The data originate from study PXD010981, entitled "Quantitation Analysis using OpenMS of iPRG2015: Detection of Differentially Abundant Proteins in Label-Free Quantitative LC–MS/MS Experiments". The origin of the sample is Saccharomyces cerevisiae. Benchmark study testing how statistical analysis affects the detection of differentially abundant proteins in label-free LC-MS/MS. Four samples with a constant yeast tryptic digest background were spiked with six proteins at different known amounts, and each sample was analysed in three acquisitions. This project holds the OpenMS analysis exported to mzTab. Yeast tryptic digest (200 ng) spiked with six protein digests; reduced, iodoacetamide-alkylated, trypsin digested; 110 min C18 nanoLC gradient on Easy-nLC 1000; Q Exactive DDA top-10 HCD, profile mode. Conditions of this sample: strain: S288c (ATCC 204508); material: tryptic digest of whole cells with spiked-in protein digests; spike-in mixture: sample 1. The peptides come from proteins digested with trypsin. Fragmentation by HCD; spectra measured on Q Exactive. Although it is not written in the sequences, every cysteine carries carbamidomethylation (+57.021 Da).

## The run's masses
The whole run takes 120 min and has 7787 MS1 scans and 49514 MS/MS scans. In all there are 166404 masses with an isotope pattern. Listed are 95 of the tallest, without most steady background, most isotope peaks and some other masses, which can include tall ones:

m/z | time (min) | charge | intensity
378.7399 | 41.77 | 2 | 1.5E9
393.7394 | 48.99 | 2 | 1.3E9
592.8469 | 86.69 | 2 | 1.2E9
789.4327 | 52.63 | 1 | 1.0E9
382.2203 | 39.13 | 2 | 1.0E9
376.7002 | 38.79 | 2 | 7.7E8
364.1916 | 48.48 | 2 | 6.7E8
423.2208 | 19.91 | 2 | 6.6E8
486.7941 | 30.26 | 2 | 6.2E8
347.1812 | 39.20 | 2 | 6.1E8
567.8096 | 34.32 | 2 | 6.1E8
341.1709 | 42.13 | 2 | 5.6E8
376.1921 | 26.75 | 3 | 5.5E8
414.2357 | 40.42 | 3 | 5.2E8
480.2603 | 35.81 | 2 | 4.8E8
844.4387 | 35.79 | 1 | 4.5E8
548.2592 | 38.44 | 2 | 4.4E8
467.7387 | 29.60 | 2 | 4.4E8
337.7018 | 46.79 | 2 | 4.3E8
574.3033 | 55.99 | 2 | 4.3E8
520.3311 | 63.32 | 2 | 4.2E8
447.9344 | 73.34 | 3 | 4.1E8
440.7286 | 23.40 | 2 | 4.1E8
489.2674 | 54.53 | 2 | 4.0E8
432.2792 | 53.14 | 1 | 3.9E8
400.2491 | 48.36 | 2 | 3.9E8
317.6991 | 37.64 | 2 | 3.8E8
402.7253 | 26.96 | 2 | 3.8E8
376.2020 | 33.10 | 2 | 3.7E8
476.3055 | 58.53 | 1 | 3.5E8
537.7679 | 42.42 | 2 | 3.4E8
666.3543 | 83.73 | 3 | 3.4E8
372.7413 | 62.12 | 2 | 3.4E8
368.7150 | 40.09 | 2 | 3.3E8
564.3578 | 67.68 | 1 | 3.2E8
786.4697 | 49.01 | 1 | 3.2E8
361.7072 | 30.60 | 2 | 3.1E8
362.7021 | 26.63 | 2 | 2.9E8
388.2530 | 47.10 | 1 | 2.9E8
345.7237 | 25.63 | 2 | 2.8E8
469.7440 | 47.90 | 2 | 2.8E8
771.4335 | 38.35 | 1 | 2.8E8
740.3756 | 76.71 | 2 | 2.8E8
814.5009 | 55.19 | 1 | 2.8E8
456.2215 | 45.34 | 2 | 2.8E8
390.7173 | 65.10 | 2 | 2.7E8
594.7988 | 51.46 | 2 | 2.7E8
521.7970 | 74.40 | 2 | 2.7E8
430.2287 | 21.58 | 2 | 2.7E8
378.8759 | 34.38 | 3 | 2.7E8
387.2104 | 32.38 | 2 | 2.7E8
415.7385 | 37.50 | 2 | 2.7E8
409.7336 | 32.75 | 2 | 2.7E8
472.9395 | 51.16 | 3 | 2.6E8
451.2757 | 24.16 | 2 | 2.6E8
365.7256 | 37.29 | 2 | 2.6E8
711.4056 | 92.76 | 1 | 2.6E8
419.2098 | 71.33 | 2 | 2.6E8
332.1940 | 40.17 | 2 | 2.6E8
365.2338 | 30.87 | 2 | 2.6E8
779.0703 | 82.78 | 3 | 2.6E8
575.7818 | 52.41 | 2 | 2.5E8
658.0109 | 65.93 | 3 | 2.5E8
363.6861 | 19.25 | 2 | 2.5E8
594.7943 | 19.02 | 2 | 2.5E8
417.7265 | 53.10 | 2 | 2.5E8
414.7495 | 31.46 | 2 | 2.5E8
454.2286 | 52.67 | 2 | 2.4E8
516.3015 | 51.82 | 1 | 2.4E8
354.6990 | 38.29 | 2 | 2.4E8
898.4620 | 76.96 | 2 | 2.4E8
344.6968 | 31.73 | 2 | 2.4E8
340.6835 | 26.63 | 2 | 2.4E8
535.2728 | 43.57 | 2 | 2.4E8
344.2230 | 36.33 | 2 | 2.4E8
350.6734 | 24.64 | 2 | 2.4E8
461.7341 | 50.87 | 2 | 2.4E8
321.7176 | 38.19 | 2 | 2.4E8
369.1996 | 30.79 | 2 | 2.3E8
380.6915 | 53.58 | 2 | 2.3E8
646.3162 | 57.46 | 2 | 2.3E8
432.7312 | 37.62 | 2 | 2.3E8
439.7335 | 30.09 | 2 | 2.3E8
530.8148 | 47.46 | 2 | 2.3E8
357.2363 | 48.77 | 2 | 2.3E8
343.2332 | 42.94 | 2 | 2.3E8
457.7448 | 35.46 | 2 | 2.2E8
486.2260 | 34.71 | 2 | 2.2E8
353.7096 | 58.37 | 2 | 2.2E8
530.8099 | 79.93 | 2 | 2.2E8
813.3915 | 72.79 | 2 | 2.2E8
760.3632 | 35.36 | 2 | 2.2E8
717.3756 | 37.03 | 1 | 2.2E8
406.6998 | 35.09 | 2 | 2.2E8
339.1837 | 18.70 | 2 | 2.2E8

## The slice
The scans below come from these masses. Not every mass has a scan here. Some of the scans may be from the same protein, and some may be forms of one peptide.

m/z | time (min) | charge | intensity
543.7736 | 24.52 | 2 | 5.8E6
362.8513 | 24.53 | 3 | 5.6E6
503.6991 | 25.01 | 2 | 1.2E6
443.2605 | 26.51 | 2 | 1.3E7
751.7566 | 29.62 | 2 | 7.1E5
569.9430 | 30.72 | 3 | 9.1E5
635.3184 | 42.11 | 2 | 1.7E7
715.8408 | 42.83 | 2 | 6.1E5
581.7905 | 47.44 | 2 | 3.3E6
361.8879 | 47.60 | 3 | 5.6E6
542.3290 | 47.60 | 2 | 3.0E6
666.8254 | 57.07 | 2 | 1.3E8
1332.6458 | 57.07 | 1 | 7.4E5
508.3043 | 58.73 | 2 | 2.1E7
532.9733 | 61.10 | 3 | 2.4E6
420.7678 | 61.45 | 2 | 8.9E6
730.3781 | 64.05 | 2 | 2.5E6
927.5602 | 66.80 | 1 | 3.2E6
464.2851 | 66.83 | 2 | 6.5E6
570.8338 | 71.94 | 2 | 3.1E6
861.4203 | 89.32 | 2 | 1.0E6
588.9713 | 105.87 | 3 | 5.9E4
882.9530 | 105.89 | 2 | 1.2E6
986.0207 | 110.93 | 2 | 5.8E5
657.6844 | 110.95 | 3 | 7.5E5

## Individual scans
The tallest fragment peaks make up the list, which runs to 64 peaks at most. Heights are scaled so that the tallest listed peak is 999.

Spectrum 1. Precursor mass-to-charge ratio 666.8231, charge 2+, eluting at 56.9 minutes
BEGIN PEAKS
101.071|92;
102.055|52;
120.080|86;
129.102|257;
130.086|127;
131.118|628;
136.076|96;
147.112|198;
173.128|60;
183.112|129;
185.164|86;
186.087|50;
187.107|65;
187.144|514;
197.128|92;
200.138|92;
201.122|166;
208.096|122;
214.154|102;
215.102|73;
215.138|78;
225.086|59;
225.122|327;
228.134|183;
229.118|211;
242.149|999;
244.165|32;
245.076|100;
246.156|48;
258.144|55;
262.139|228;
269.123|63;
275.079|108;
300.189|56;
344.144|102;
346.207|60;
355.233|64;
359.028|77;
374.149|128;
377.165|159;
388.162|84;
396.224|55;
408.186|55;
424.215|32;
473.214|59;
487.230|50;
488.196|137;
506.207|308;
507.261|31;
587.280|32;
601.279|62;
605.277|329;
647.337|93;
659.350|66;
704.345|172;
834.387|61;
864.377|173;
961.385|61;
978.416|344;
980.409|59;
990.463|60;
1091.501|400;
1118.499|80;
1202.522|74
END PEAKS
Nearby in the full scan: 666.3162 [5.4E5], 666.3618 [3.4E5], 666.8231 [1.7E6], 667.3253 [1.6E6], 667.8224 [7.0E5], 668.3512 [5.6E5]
Matches: {"LQINCVVEDDK": "confident, 99%"}
Peak identities: imm Q 101.071 | imm E 102.055 | y1-H2O 129.102 | y1-NH3 130.086 | y1 147.112 | int IN-CO 200.138 | int VE-CO 201.122 | a2 214.154 | b2-NH3 225.122 | int IN 228.134 | int VE 229.118 | b2 242.149 | int ED 245.076 | y2 262.139 | int NC 275.079 | int VED 344.144 | b3 355.233 | int NCV 374.149 | y3 377.165 | int INC 388.162 | int NCVV 473.214 | int INCV 487.230 | y4-H2O 488.196 | y4 506.207 | y10-H2O^2 601.279 | y5 605.277 | y6 704.345 | y7 864.377 | y8-NH3 961.385 | y8 978.416 | y9 1091.501 | y10-NH3 1202.522

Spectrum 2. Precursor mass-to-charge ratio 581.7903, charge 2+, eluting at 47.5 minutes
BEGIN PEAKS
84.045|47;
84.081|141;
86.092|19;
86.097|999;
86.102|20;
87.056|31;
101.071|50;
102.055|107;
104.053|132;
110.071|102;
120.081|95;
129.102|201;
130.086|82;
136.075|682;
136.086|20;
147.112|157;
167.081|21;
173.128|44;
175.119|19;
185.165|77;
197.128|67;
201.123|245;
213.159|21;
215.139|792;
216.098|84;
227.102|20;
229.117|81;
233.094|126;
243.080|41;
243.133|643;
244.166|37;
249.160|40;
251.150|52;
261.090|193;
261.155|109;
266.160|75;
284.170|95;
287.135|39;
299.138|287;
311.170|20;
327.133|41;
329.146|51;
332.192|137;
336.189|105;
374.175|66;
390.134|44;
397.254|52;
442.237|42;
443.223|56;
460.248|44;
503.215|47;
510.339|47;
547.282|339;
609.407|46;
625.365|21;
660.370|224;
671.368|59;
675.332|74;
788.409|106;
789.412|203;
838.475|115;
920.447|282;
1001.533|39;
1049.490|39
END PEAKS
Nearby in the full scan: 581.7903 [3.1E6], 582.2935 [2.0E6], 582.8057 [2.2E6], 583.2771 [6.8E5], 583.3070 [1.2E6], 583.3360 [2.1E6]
Matches: {"LEMEISQANK": "confident, 99%"}
Peak identities: imm E-H2O 84.045 | imm K-NH3 84.081 | imm L/I 86.097 | imm N 87.056 | imm Q 101.071 | imm E 102.055 | imm M 104.053 | y1-H2O 129.102 | y1-NH3 130.086 | y1 147.112 | int IS-CO 173.128 | int IS 201.123 | a2 215.139 | int SQ 216.098 | int EM-CO 233.094 | int EM-H2O 243.080 | b2 243.133 | int EM 261.090 | y2 261.155 | int SQA 287.135 | y3 332.192 | b3 374.175 | int EME 390.134 | y4-H2O 442.237 | y4-NH3 443.223 | y4 460.248 | b4 503.215 | y5 547.282 | y6 660.370 | y7 789.412 | y8 920.447 | y9 1049.490

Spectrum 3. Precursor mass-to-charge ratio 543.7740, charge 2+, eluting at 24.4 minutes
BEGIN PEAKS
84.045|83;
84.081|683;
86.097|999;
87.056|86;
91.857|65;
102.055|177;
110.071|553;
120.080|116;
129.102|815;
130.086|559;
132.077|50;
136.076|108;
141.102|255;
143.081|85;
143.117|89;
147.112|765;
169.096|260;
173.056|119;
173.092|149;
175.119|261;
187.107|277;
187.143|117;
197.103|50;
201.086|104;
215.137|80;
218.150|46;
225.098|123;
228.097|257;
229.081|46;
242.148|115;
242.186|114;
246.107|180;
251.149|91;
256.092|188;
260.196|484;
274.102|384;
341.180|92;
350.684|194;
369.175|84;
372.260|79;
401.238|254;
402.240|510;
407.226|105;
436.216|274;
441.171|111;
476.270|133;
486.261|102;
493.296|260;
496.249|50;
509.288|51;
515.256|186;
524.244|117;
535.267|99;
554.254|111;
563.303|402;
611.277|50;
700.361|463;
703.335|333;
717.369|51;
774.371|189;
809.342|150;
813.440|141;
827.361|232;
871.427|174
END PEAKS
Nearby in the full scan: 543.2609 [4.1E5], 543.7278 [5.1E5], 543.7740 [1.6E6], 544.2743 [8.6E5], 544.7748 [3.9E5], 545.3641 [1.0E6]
Matches: {"DGTIHSSELK": "confident, 99%"}
Peak identities: imm E-H2O 84.045 | imm K-NH3 84.081 | imm L/I 86.097 | imm E 102.055 | imm H 110.071 | y1-H2O 129.102 | y1-NH3 130.086 | y1 147.112 | b2 173.056 | int TI-CO 187.143 | int HS-CO 197.103 | int TI 215.137 | int HS 225.098 | y2-H2O 242.186 | a3 246.107 | int IH 251.149 | b3-H2O 256.092 | y2 260.196 | b3 274.102 | y6^2 350.684 | b4-H2O 369.175 | y7^2 407.226 | int HSSE 441.171 | y4 476.270 | y9^2 486.261 | a5 496.249 | b5 524.244 | y5 563.303 | b6 611.277 | y6 700.361 | b8-H2O 809.342 | y7 813.440

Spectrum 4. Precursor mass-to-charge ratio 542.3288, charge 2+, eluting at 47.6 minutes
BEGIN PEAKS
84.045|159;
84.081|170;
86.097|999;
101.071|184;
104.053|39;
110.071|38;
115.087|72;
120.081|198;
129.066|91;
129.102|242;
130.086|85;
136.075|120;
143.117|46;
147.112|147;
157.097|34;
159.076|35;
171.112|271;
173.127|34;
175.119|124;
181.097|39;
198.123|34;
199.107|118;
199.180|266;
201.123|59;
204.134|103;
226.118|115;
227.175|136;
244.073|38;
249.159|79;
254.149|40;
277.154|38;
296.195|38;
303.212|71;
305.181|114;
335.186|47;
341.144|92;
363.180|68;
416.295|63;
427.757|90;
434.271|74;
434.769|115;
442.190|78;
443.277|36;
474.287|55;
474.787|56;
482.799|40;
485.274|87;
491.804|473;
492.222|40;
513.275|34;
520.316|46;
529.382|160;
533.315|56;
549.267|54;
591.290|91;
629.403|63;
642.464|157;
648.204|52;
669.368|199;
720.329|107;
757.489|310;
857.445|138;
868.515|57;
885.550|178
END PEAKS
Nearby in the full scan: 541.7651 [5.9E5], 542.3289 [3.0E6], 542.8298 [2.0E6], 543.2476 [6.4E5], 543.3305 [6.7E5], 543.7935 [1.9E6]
Matches: {"TPQDILLRK": "confident, 99%"}
Peak identities: imm Q-NH3 84.045 | imm K-NH3 84.081 | imm L/I 86.097 | imm Q 101.071 | y1-H2O 129.102 | y1-NH3 130.086 | y1 147.112 | a2 171.112 | b2-H2O 181.097 | int PQ-CO 198.123 | b2 199.107 | int IL-CO 199.180 | int PQ 226.118 | int IL 227.175 | y2 303.212 | int PQD 341.144 | y3 416.295 | y7-H2O^2 434.271 | y7-NH3^2 434.769 | b4 442.190 | y7^2 443.277 | y8-H2O^2 482.799 | y8^2 491.804 | y4 529.382 | precursor-H2O^2 533.315 | y5 642.464 | y6 757.489 | y7-NH3 868.515 | y7 885.550

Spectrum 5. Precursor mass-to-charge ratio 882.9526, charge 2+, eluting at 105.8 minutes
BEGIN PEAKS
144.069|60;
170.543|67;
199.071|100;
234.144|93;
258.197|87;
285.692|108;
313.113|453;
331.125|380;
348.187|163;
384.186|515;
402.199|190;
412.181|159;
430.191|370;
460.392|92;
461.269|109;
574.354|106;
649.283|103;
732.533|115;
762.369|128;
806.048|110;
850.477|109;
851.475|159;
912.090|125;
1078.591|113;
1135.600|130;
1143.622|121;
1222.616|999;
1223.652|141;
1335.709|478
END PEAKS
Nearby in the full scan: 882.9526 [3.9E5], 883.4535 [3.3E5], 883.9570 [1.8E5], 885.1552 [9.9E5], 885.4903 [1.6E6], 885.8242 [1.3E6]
Matches: {"ESNVISGDIFELINSK": "confident, 99%"}
Peak identities: b2-H2O 199.071 | y2 234.144 | b3-H2O 313.113 | b3 331.125 | y3 348.187 | a4 402.199 | b4-H2O 412.181 | b4 430.191 | y4 461.269 | y5 574.354 | y7 850.477 | y9 1078.591 | y10 1135.600 | y11 1222.616 | y12 1335.709

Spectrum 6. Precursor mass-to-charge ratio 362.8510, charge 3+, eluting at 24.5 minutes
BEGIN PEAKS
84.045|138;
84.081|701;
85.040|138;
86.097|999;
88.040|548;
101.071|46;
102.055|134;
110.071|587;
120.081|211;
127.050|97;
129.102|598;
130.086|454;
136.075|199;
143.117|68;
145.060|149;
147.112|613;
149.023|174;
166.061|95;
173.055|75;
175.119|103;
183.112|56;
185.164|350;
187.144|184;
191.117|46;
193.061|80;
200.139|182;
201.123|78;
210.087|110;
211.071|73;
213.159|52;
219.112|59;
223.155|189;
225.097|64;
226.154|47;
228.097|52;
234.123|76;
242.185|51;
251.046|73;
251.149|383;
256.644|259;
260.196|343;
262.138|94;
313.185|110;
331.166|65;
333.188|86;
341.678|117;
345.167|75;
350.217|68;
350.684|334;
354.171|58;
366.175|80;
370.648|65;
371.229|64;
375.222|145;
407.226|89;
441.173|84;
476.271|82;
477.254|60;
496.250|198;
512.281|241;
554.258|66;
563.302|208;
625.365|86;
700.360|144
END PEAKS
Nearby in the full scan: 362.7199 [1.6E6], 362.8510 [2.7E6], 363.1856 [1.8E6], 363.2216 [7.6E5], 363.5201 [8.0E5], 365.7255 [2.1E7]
Same neutral mass as scan 3, in a different charge state and at about the same time. Shared peaks include that scan's b2, y1, y2, y4, y5, y6, y6^2 and y7^2.
Matches: {"DGTIHSSELK": "confident, 99%"}
Peak identities: imm E-H2O 84.045 | imm K-NH3 84.081 | imm L/I 86.097 | a1 88.040 | imm E 102.055 | imm H 110.071 | y1-H2O 129.102 | y1-NH3 130.086 | a2 145.060 | y1 147.112 | b2 173.055 | int IH-CO 223.155 | int HS 225.097 | y2-H2O 242.185 | int IH 251.149 | y2 260.196 | y6-H2O^2 341.678 | y6^2 350.684 | y3-H2O 371.229 | y7^2 407.226 | int HSSE 441.173 | y4 476.271 | y9-H2O^2 477.254 | y5 563.302 | y6 700.360

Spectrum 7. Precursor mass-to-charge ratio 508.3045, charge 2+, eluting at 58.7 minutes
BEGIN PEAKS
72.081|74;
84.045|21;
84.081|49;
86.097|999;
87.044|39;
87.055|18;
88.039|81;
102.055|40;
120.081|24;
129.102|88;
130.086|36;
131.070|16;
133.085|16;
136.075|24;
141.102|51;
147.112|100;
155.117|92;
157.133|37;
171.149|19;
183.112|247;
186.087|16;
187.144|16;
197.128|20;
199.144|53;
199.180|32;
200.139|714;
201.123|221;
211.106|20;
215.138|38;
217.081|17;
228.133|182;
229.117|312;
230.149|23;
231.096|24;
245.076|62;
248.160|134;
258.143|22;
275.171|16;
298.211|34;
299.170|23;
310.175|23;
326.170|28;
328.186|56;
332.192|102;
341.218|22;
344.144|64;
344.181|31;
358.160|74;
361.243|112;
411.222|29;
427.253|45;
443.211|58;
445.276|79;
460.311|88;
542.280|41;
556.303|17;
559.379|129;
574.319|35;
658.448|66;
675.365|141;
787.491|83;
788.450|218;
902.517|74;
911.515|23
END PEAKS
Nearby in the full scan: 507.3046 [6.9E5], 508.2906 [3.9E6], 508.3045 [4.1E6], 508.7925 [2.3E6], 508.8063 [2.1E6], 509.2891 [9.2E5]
Matches: {"LDEVVVITK": "confident, 99%"}
Peak identities: imm V 72.081 | imm E-H2O 84.045 | imm K-NH3 84.081 | imm L/I 86.097 | imm D 88.039 | imm E 102.055 | y1-H2O 129.102 | y1-NH3 130.086 | y1 147.112 | int VV-CO 171.149 | int IT-CO 187.144 | int IT-H2O 197.128 | int VV 199.144 | a2 201.123 | b2-H2O 211.106 | int IT 215.138 | int DE-CO 217.081 | b2 229.117 | y2-H2O 230.149 | int DE 245.076 | y2 248.160 | int VVV 298.211 | int EVV-H2O 310.175 | int EVV 328.186 | int DEV 344.144 | b3 358.160 | y3 361.243 | int EVVV 427.253 | int DEVV 443.211 | y4 460.311 | y5 559.379 | y6 658.448 | y7 787.491 | y8 902.517

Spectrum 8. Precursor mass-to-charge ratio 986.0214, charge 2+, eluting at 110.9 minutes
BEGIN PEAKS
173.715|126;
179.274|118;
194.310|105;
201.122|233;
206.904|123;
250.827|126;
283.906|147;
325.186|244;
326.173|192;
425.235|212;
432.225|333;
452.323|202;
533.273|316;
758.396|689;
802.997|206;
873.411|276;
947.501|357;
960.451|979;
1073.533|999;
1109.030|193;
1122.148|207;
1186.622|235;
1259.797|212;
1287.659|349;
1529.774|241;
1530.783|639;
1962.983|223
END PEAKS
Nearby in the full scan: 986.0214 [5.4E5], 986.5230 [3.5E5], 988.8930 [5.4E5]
Matches: {"LQTVLETLLSDVNQNQR": "fairly confident, 90%"}
Peak identities: int TV 201.122 | b3-H2O 325.186 | b3-NH3 326.173 | b4-NH3 425.235 | y6 758.396 | y7 873.411 | y8 960.451 | y9 1073.533 | y10 1186.622 | y11 1287.659 | y13 1529.774

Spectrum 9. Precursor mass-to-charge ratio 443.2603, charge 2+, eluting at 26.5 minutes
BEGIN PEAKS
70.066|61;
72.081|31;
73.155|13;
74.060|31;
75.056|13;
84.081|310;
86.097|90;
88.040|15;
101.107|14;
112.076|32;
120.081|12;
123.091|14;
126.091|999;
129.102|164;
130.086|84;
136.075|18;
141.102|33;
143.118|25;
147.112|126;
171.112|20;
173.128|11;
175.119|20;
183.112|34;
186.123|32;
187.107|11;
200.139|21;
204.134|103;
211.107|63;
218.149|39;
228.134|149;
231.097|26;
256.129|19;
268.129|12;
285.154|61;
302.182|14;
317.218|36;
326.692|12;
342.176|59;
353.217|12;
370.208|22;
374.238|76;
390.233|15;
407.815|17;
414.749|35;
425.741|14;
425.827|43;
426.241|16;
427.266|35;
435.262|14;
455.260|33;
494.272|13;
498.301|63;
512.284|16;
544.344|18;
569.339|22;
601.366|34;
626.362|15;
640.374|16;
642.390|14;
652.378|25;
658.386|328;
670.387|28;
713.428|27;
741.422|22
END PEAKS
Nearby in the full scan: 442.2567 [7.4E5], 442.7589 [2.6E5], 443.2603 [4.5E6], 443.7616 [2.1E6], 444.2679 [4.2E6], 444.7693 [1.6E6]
Matches: {"LNGNIIGGK": "confident, 98%"}
Peak identities: imm K-NH3 84.081 | imm L/I 86.097 | imm K 101.107 | y1-H2O 129.102 | y1-NH3 130.086 | y1 147.112 | y2-H2O 186.123 | y2-NH3 187.107 | a2 200.139 | y2 204.134 | b2-NH3 211.107 | b2 228.134 | b3-NH3 268.129 | b3 285.154 | y4 374.238 | b5-H2O 494.272 | b5 512.284 | y6 601.366 | y7 658.386

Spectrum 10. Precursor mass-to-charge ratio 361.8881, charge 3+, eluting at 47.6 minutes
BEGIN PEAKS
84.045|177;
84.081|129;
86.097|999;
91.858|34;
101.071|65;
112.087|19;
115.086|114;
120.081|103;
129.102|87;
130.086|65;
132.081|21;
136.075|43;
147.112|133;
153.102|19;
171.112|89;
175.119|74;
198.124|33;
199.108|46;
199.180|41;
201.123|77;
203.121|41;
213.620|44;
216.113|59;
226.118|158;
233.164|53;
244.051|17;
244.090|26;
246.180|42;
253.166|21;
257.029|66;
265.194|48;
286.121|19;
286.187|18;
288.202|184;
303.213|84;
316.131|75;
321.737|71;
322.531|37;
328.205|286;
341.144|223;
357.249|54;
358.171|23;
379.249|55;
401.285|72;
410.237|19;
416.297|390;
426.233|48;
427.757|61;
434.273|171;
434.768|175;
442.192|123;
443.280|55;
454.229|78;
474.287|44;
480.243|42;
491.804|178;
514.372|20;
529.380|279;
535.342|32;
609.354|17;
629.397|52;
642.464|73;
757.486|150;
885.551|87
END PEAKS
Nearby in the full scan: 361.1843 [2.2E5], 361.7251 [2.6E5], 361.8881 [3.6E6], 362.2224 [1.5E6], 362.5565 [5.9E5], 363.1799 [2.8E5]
The same neutral mass as scan 4, in a different charge state and at about the same time. Shared peaks include that scan's y2, y3, y4, y5, y6, y7, y7^2 and y8^2.
Matches: {"TPQDILLRK": "confident, 99%"}
Peak identities: imm Q-NH3 84.045 | imm K-NH3 84.081 | imm L/I 86.097 | imm Q 101.071 | imm R-NH3 112.087 | y1-H2O 129.102 | y1-NH3 130.086 | y1 147.112 | a2 171.112 | int PQ-CO 198.124 | b2 199.108 | int PQ 226.118 | int QD 244.090 | y4^2 265.194 | y2-NH3 286.187 | y2 303.213 | y5^2 321.737 | y8^3 328.205 | int PQD 341.144 | y6^2 379.249 | y3 416.297 | y7-H2O^2 434.273 | y7-NH3^2 434.768 | b4 442.192 | y7^2 443.280 | int PQDI 454.229 | y8^2 491.804 | y4 529.380 | y5 642.464 | y6 757.486 | y7 885.551

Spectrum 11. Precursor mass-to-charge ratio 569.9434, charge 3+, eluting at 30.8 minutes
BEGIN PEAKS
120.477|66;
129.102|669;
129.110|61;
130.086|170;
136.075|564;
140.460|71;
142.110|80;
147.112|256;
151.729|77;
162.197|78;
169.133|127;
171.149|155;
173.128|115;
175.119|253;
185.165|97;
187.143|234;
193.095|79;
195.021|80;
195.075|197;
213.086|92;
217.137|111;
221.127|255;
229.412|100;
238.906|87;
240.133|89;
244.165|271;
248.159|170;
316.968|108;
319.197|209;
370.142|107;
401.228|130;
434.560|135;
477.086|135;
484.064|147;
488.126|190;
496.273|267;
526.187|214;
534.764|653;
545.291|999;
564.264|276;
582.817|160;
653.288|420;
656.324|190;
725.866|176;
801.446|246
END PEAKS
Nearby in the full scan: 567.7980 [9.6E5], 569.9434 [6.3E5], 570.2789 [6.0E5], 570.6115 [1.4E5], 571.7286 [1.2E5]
Matches: {"QENGDYTVKQPEATK": "confident, 99%"}
Peak identities: y1-H2O 129.102 | y1-NH3 130.086 | imm Y 136.075 | y1 147.112 | y2 248.159 | y3 319.197 | y7^2 401.228 | b5-H2O 526.187 | y5 545.291 | precursor-NH3^3 564.264 | y10^2 582.817 | y6-NH3 656.324 | y13^2 725.866 | y7 801.446

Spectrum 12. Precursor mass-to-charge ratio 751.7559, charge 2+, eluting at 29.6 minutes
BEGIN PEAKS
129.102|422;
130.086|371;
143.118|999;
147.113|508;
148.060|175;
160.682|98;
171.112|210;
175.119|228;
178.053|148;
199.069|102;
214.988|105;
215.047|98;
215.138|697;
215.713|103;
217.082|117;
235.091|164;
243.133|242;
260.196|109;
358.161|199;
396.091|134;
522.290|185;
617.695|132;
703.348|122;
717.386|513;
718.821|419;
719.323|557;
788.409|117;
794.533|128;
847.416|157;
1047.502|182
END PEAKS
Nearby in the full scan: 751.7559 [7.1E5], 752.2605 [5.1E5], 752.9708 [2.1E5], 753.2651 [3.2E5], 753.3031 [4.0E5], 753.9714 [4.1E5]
Matches: no reliable match

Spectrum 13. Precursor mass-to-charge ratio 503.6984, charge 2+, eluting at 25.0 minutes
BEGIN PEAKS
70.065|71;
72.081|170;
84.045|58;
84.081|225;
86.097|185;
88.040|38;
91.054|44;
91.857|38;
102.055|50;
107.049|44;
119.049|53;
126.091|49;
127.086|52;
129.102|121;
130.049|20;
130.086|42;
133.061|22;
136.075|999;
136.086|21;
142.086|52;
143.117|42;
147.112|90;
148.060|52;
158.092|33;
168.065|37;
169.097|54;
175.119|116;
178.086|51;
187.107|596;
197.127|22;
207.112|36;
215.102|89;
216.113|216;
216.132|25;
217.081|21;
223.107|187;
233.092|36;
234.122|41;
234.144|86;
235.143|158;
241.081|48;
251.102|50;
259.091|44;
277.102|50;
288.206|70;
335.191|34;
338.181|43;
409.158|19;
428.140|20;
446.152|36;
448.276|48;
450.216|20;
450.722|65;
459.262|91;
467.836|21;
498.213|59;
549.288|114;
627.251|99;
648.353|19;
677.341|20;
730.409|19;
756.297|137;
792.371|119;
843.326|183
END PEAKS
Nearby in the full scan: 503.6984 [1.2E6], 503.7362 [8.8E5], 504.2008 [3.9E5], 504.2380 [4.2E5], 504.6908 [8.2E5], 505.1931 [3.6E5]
Matches: {"YSEECYR": "confident, 99%"}
Peak identities: imm E-H2O 84.045 | imm E 102.055 | imm Y 136.075 | y1-NH3 158.092 | y1 175.119 | a2 223.107 | b2-H2O 233.092 | b2 251.102 | y2 338.181 | y3 498.213 | y4 627.251 | y5 756.297 | y6 843.326

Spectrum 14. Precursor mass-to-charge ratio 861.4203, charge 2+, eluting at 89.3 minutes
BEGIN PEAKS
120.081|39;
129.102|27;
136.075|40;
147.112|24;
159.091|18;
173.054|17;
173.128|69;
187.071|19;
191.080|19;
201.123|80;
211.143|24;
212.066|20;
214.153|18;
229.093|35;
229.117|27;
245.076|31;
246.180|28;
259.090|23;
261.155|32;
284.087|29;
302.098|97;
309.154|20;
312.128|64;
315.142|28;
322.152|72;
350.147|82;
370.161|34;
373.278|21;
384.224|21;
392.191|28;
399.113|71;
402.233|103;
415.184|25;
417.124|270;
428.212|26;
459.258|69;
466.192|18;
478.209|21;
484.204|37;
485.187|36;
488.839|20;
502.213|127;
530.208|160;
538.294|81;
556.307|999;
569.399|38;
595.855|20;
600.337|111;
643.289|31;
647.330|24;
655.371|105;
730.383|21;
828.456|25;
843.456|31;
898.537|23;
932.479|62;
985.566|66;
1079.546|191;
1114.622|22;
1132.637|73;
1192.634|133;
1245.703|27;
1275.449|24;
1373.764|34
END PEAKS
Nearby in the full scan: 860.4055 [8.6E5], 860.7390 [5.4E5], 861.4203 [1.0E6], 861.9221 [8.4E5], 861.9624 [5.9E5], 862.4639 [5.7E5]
Matches: {"DGEDIIFNYVPGPGTK": "confident, 99%"}
Peak identities: imm F 120.081 | y1-H2O 129.102 | imm Y 136.075 | y1 147.112 | b2 173.054 | int GE 187.071 | int DI-CO 201.123 | int DI 229.117 | int ED 245.076 | b3-H2O 284.087 | b3 302.098 | int PGPG 309.154 | y4-H2O 384.224 | b4-H2O 399.113 | y4 402.233 | int GEDI 415.184 | b4 417.124 | y5 459.258 | a5 502.213 | b5 530.208 | y6-H2O 538.294 | y6 556.307 | b6 643.289 | y7 655.371 | y9 932.479 | y10 1079.546 | y11 1192.634

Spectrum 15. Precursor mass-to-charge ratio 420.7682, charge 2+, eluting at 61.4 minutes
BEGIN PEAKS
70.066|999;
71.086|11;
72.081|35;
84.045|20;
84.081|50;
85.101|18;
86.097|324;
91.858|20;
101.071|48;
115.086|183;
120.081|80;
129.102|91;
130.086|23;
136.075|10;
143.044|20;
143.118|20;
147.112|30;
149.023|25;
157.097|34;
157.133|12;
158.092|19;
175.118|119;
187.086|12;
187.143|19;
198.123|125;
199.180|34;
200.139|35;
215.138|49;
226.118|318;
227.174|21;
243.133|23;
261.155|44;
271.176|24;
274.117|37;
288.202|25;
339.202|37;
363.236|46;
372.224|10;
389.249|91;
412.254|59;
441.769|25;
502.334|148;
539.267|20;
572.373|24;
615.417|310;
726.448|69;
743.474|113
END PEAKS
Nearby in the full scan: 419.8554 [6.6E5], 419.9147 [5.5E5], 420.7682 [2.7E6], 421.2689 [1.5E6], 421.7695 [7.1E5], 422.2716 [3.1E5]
Matches: {"PQLLTLR": "fairly confident, 90%"}
Peak identities: imm P 70.066 | imm Q-NH3 84.045 | imm L/I 86.097 | imm Q 101.071 | y1-NH3 158.092 | y1 175.118 | int LT-CO 187.143 | a2 198.123 | int LL-CO 199.180 | int LT 215.138 | b2 226.118 | int LL 227.174 | y2-NH3 271.176 | y2 288.202 | b3 339.202 | y6-H2O^2 363.236 | y3-NH3 372.224 | y3 389.249 | precursor-NH3^2 412.254 | y4 502.334 | y5 615.417 | y6-NH3 726.448 | y6 743.474

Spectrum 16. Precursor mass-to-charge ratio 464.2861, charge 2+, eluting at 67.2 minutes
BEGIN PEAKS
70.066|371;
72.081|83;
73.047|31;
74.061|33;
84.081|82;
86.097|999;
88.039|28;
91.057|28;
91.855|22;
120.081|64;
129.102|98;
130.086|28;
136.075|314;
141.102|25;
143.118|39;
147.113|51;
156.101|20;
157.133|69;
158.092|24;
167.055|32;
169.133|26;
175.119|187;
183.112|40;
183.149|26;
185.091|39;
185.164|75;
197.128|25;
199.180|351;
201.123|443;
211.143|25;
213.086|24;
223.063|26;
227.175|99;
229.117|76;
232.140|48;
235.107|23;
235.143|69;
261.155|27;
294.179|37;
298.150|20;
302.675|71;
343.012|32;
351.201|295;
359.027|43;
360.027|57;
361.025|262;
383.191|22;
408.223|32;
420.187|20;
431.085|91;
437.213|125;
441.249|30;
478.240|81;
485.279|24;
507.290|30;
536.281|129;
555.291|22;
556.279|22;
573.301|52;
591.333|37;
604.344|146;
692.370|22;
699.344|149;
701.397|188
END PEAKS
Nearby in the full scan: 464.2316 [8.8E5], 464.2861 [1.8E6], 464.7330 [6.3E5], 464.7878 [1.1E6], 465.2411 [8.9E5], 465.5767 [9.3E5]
Matches: {"ILPPVFNK": "confident, 99%"}
Peak identities: imm P 70.066 | imm V 72.081 | imm K-NH3 84.081 | imm L/I 86.097 | imm F 120.081 | y1-H2O 129.102 | y1-NH3 130.086 | y1 147.113 | int PV-CO 169.133 | int LP-CO 183.149 | int PV 197.128 | a2 199.180 | int LP 211.143 | b2 227.175 | y2 261.155 | int PPV 294.179 | y5^2 302.675 | y6^2 351.201 | y3 408.223 | int PPVF 441.249 | y4 507.290 | int PPVFN 555.291 | y5 604.344 | y6 701.397

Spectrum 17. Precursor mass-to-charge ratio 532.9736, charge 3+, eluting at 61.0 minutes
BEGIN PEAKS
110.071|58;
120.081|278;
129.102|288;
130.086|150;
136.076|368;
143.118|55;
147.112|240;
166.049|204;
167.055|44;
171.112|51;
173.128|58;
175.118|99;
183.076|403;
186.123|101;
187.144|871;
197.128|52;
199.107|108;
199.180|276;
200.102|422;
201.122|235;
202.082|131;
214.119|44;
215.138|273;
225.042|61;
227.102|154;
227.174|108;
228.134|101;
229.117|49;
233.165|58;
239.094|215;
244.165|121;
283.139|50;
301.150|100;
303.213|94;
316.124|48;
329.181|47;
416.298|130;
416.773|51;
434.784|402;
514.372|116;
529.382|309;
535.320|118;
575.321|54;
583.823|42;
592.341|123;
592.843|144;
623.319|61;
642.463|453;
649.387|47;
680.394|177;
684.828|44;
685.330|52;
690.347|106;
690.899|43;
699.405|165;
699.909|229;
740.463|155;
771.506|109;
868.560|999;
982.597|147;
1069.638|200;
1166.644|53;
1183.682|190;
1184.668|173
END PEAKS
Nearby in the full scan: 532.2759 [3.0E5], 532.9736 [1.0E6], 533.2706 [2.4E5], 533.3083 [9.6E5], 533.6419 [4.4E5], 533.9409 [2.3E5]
Matches: {"AQTLNSNPEILLRK": "confident, 99%"}
Peak identities: y1-H2O 129.102 | y1-NH3 130.086 | y1 147.112 | b2-NH3 183.076 | int TL-CO 187.144 | int TL-H2O 197.128 | int PE-CO 199.107 | int IL-CO 199.180 | b2 200.102 | int NS 202.082 | int TL 215.138 | int PE 227.102 | int IL 227.174 | int LN 228.134 | b3-H2O 283.139 | b3 301.150 | y2 303.213 | int NSN 316.124 | int TLN 329.181 | y3 416.298 | y7^2 434.784 | y4 529.382 | y9^2 535.320 | y10-NH3^2 583.823 | y10^2 592.341 | y10^2+i 592.843 | y5 642.463 | y12-NH3^2 690.899 | y12^2 699.405 | y12^2+i 699.909 | y6 771.506 | y7 868.560 | y8 982.597 | y9 1069.638 | y10-NH3 1166.644 | y10 1183.682

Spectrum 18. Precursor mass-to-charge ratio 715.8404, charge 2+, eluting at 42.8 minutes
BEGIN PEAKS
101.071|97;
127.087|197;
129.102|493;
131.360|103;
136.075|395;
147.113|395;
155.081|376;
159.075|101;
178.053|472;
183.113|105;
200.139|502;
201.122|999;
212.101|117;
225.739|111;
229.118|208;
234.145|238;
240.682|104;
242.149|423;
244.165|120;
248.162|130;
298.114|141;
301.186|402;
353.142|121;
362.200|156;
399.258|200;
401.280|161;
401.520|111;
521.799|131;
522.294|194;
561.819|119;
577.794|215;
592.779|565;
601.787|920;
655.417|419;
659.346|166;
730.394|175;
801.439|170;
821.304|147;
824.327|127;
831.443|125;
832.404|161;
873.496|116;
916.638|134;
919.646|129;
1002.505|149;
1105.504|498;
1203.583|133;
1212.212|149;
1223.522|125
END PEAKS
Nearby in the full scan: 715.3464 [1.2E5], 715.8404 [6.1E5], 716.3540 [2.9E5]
Matches: {"DLPGTDENNLQSK": "confident, 99%"}
Peak identities: imm Q 101.071 | y1-H2O 129.102 | y1 147.113 | a2 201.122 | b2 229.118 | y2 234.145 | y3 362.200 | y11-H2O^2 592.779 | y11^2 601.787 | b8-H2O 824.327 | y7 832.404 | y10 1105.504

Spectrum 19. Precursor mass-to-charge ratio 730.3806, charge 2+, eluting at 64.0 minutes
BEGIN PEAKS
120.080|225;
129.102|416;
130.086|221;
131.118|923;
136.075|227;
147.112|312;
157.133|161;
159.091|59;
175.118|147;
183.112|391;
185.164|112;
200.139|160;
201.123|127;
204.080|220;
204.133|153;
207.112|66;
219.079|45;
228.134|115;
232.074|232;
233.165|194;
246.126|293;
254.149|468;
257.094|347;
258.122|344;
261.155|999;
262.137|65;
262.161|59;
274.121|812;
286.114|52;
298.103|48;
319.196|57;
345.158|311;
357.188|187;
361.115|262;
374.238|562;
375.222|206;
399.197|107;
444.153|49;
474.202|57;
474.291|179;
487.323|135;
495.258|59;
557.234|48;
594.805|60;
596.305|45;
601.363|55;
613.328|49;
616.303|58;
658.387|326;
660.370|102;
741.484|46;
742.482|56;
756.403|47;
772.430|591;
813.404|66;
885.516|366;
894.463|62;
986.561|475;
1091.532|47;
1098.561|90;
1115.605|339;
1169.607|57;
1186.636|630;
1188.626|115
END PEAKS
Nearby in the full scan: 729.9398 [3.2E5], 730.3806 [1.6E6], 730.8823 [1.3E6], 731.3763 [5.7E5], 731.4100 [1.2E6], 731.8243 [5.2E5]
Compared with scan 9, the neutral mass is about 574.24 Da heavier. The peaks in common include scan 9's y1, y2, y4, y6 and y7.
Matches: {"LCAETLNGNIIGGK": "confident, 99%"}
Peak identities: y1-H2O 129.102 | y1-NH3 130.086 | y1 147.112 | int LN-CO 200.139 | int CA-CO 204.080 | y2 204.133 | int LN 228.134 | int CA 232.074 | a2 246.126 | y3 261.155 | b2 274.121 | int NGN 286.114 | b3 345.158 | int CAE 361.115 | y4 374.238 | int LNGN 399.197 | b4 474.202 | y5 487.323 | b5-H2O 557.234 | y6 601.363 | y7 658.387 | y8 772.430 | y9 885.516 | y10 986.561 | y11 1115.605 | y12-NH3 1169.607 | y12 1186.636

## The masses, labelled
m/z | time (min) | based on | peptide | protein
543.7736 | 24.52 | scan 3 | DGTIHSSELK | RET2
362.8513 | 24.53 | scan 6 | DGTIHSSELK | RET2
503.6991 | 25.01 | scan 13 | YSEECYR | PBA1
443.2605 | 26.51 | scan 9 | LNGNIIGGK | ESF2
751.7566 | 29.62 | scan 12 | unlabelled | -
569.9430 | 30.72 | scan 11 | QENGDYTVKQPEATK | AIM9
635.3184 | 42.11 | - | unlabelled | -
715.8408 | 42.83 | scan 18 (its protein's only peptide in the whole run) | DLPGTDENNLQSK | YOR022C (rests on one peptide)
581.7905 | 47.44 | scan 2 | LEMEISQANK | ESF2
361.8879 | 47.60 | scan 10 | TPQDILLRK | MCR1
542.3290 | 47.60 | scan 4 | TPQDILLRK | MCR1
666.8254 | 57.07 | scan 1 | LQINCVVEDDK | EFB1
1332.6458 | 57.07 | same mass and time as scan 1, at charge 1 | LQINCVVEDDK | EFB1
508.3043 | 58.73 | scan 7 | LDEVVVITK | MET6
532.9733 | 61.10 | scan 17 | AQTLNSNPEILLRK | RLP7
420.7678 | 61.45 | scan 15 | PQLLTLR | -
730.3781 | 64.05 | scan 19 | LCAETLNGNIIGGK | ESF2
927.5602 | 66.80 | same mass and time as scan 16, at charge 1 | ILPPVFNK | AIM9
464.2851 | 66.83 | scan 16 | ILPPVFNK | AIM9
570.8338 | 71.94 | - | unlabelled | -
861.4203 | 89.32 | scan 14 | DGEDIIFNYVPGPGTK | CSL4
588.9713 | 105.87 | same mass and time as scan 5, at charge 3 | ESNVISGDIFELINSK | LSB1
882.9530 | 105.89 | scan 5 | ESNVISGDIFELINSK | LSB1
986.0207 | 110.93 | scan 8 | LQTVLETLLSDVNQNQR | SMC3
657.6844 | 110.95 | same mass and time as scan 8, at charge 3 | LQTVLETLLSDVNQNQR | SMC3

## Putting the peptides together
- Scans 2, 9 and 19: 3 peptides of Pre-rRNA-processing protein ESF2 (ESF2, P53743). These scans cover residues 182-195 and 233-242 of its 316 residues.
- Scans 11 and 16: 2 peptides of Altered inheritance of mitochondria protein 9, mitochondrial (AIM9, P40053). These scans cover residues 108-115 and 613-627 of its 627 residues.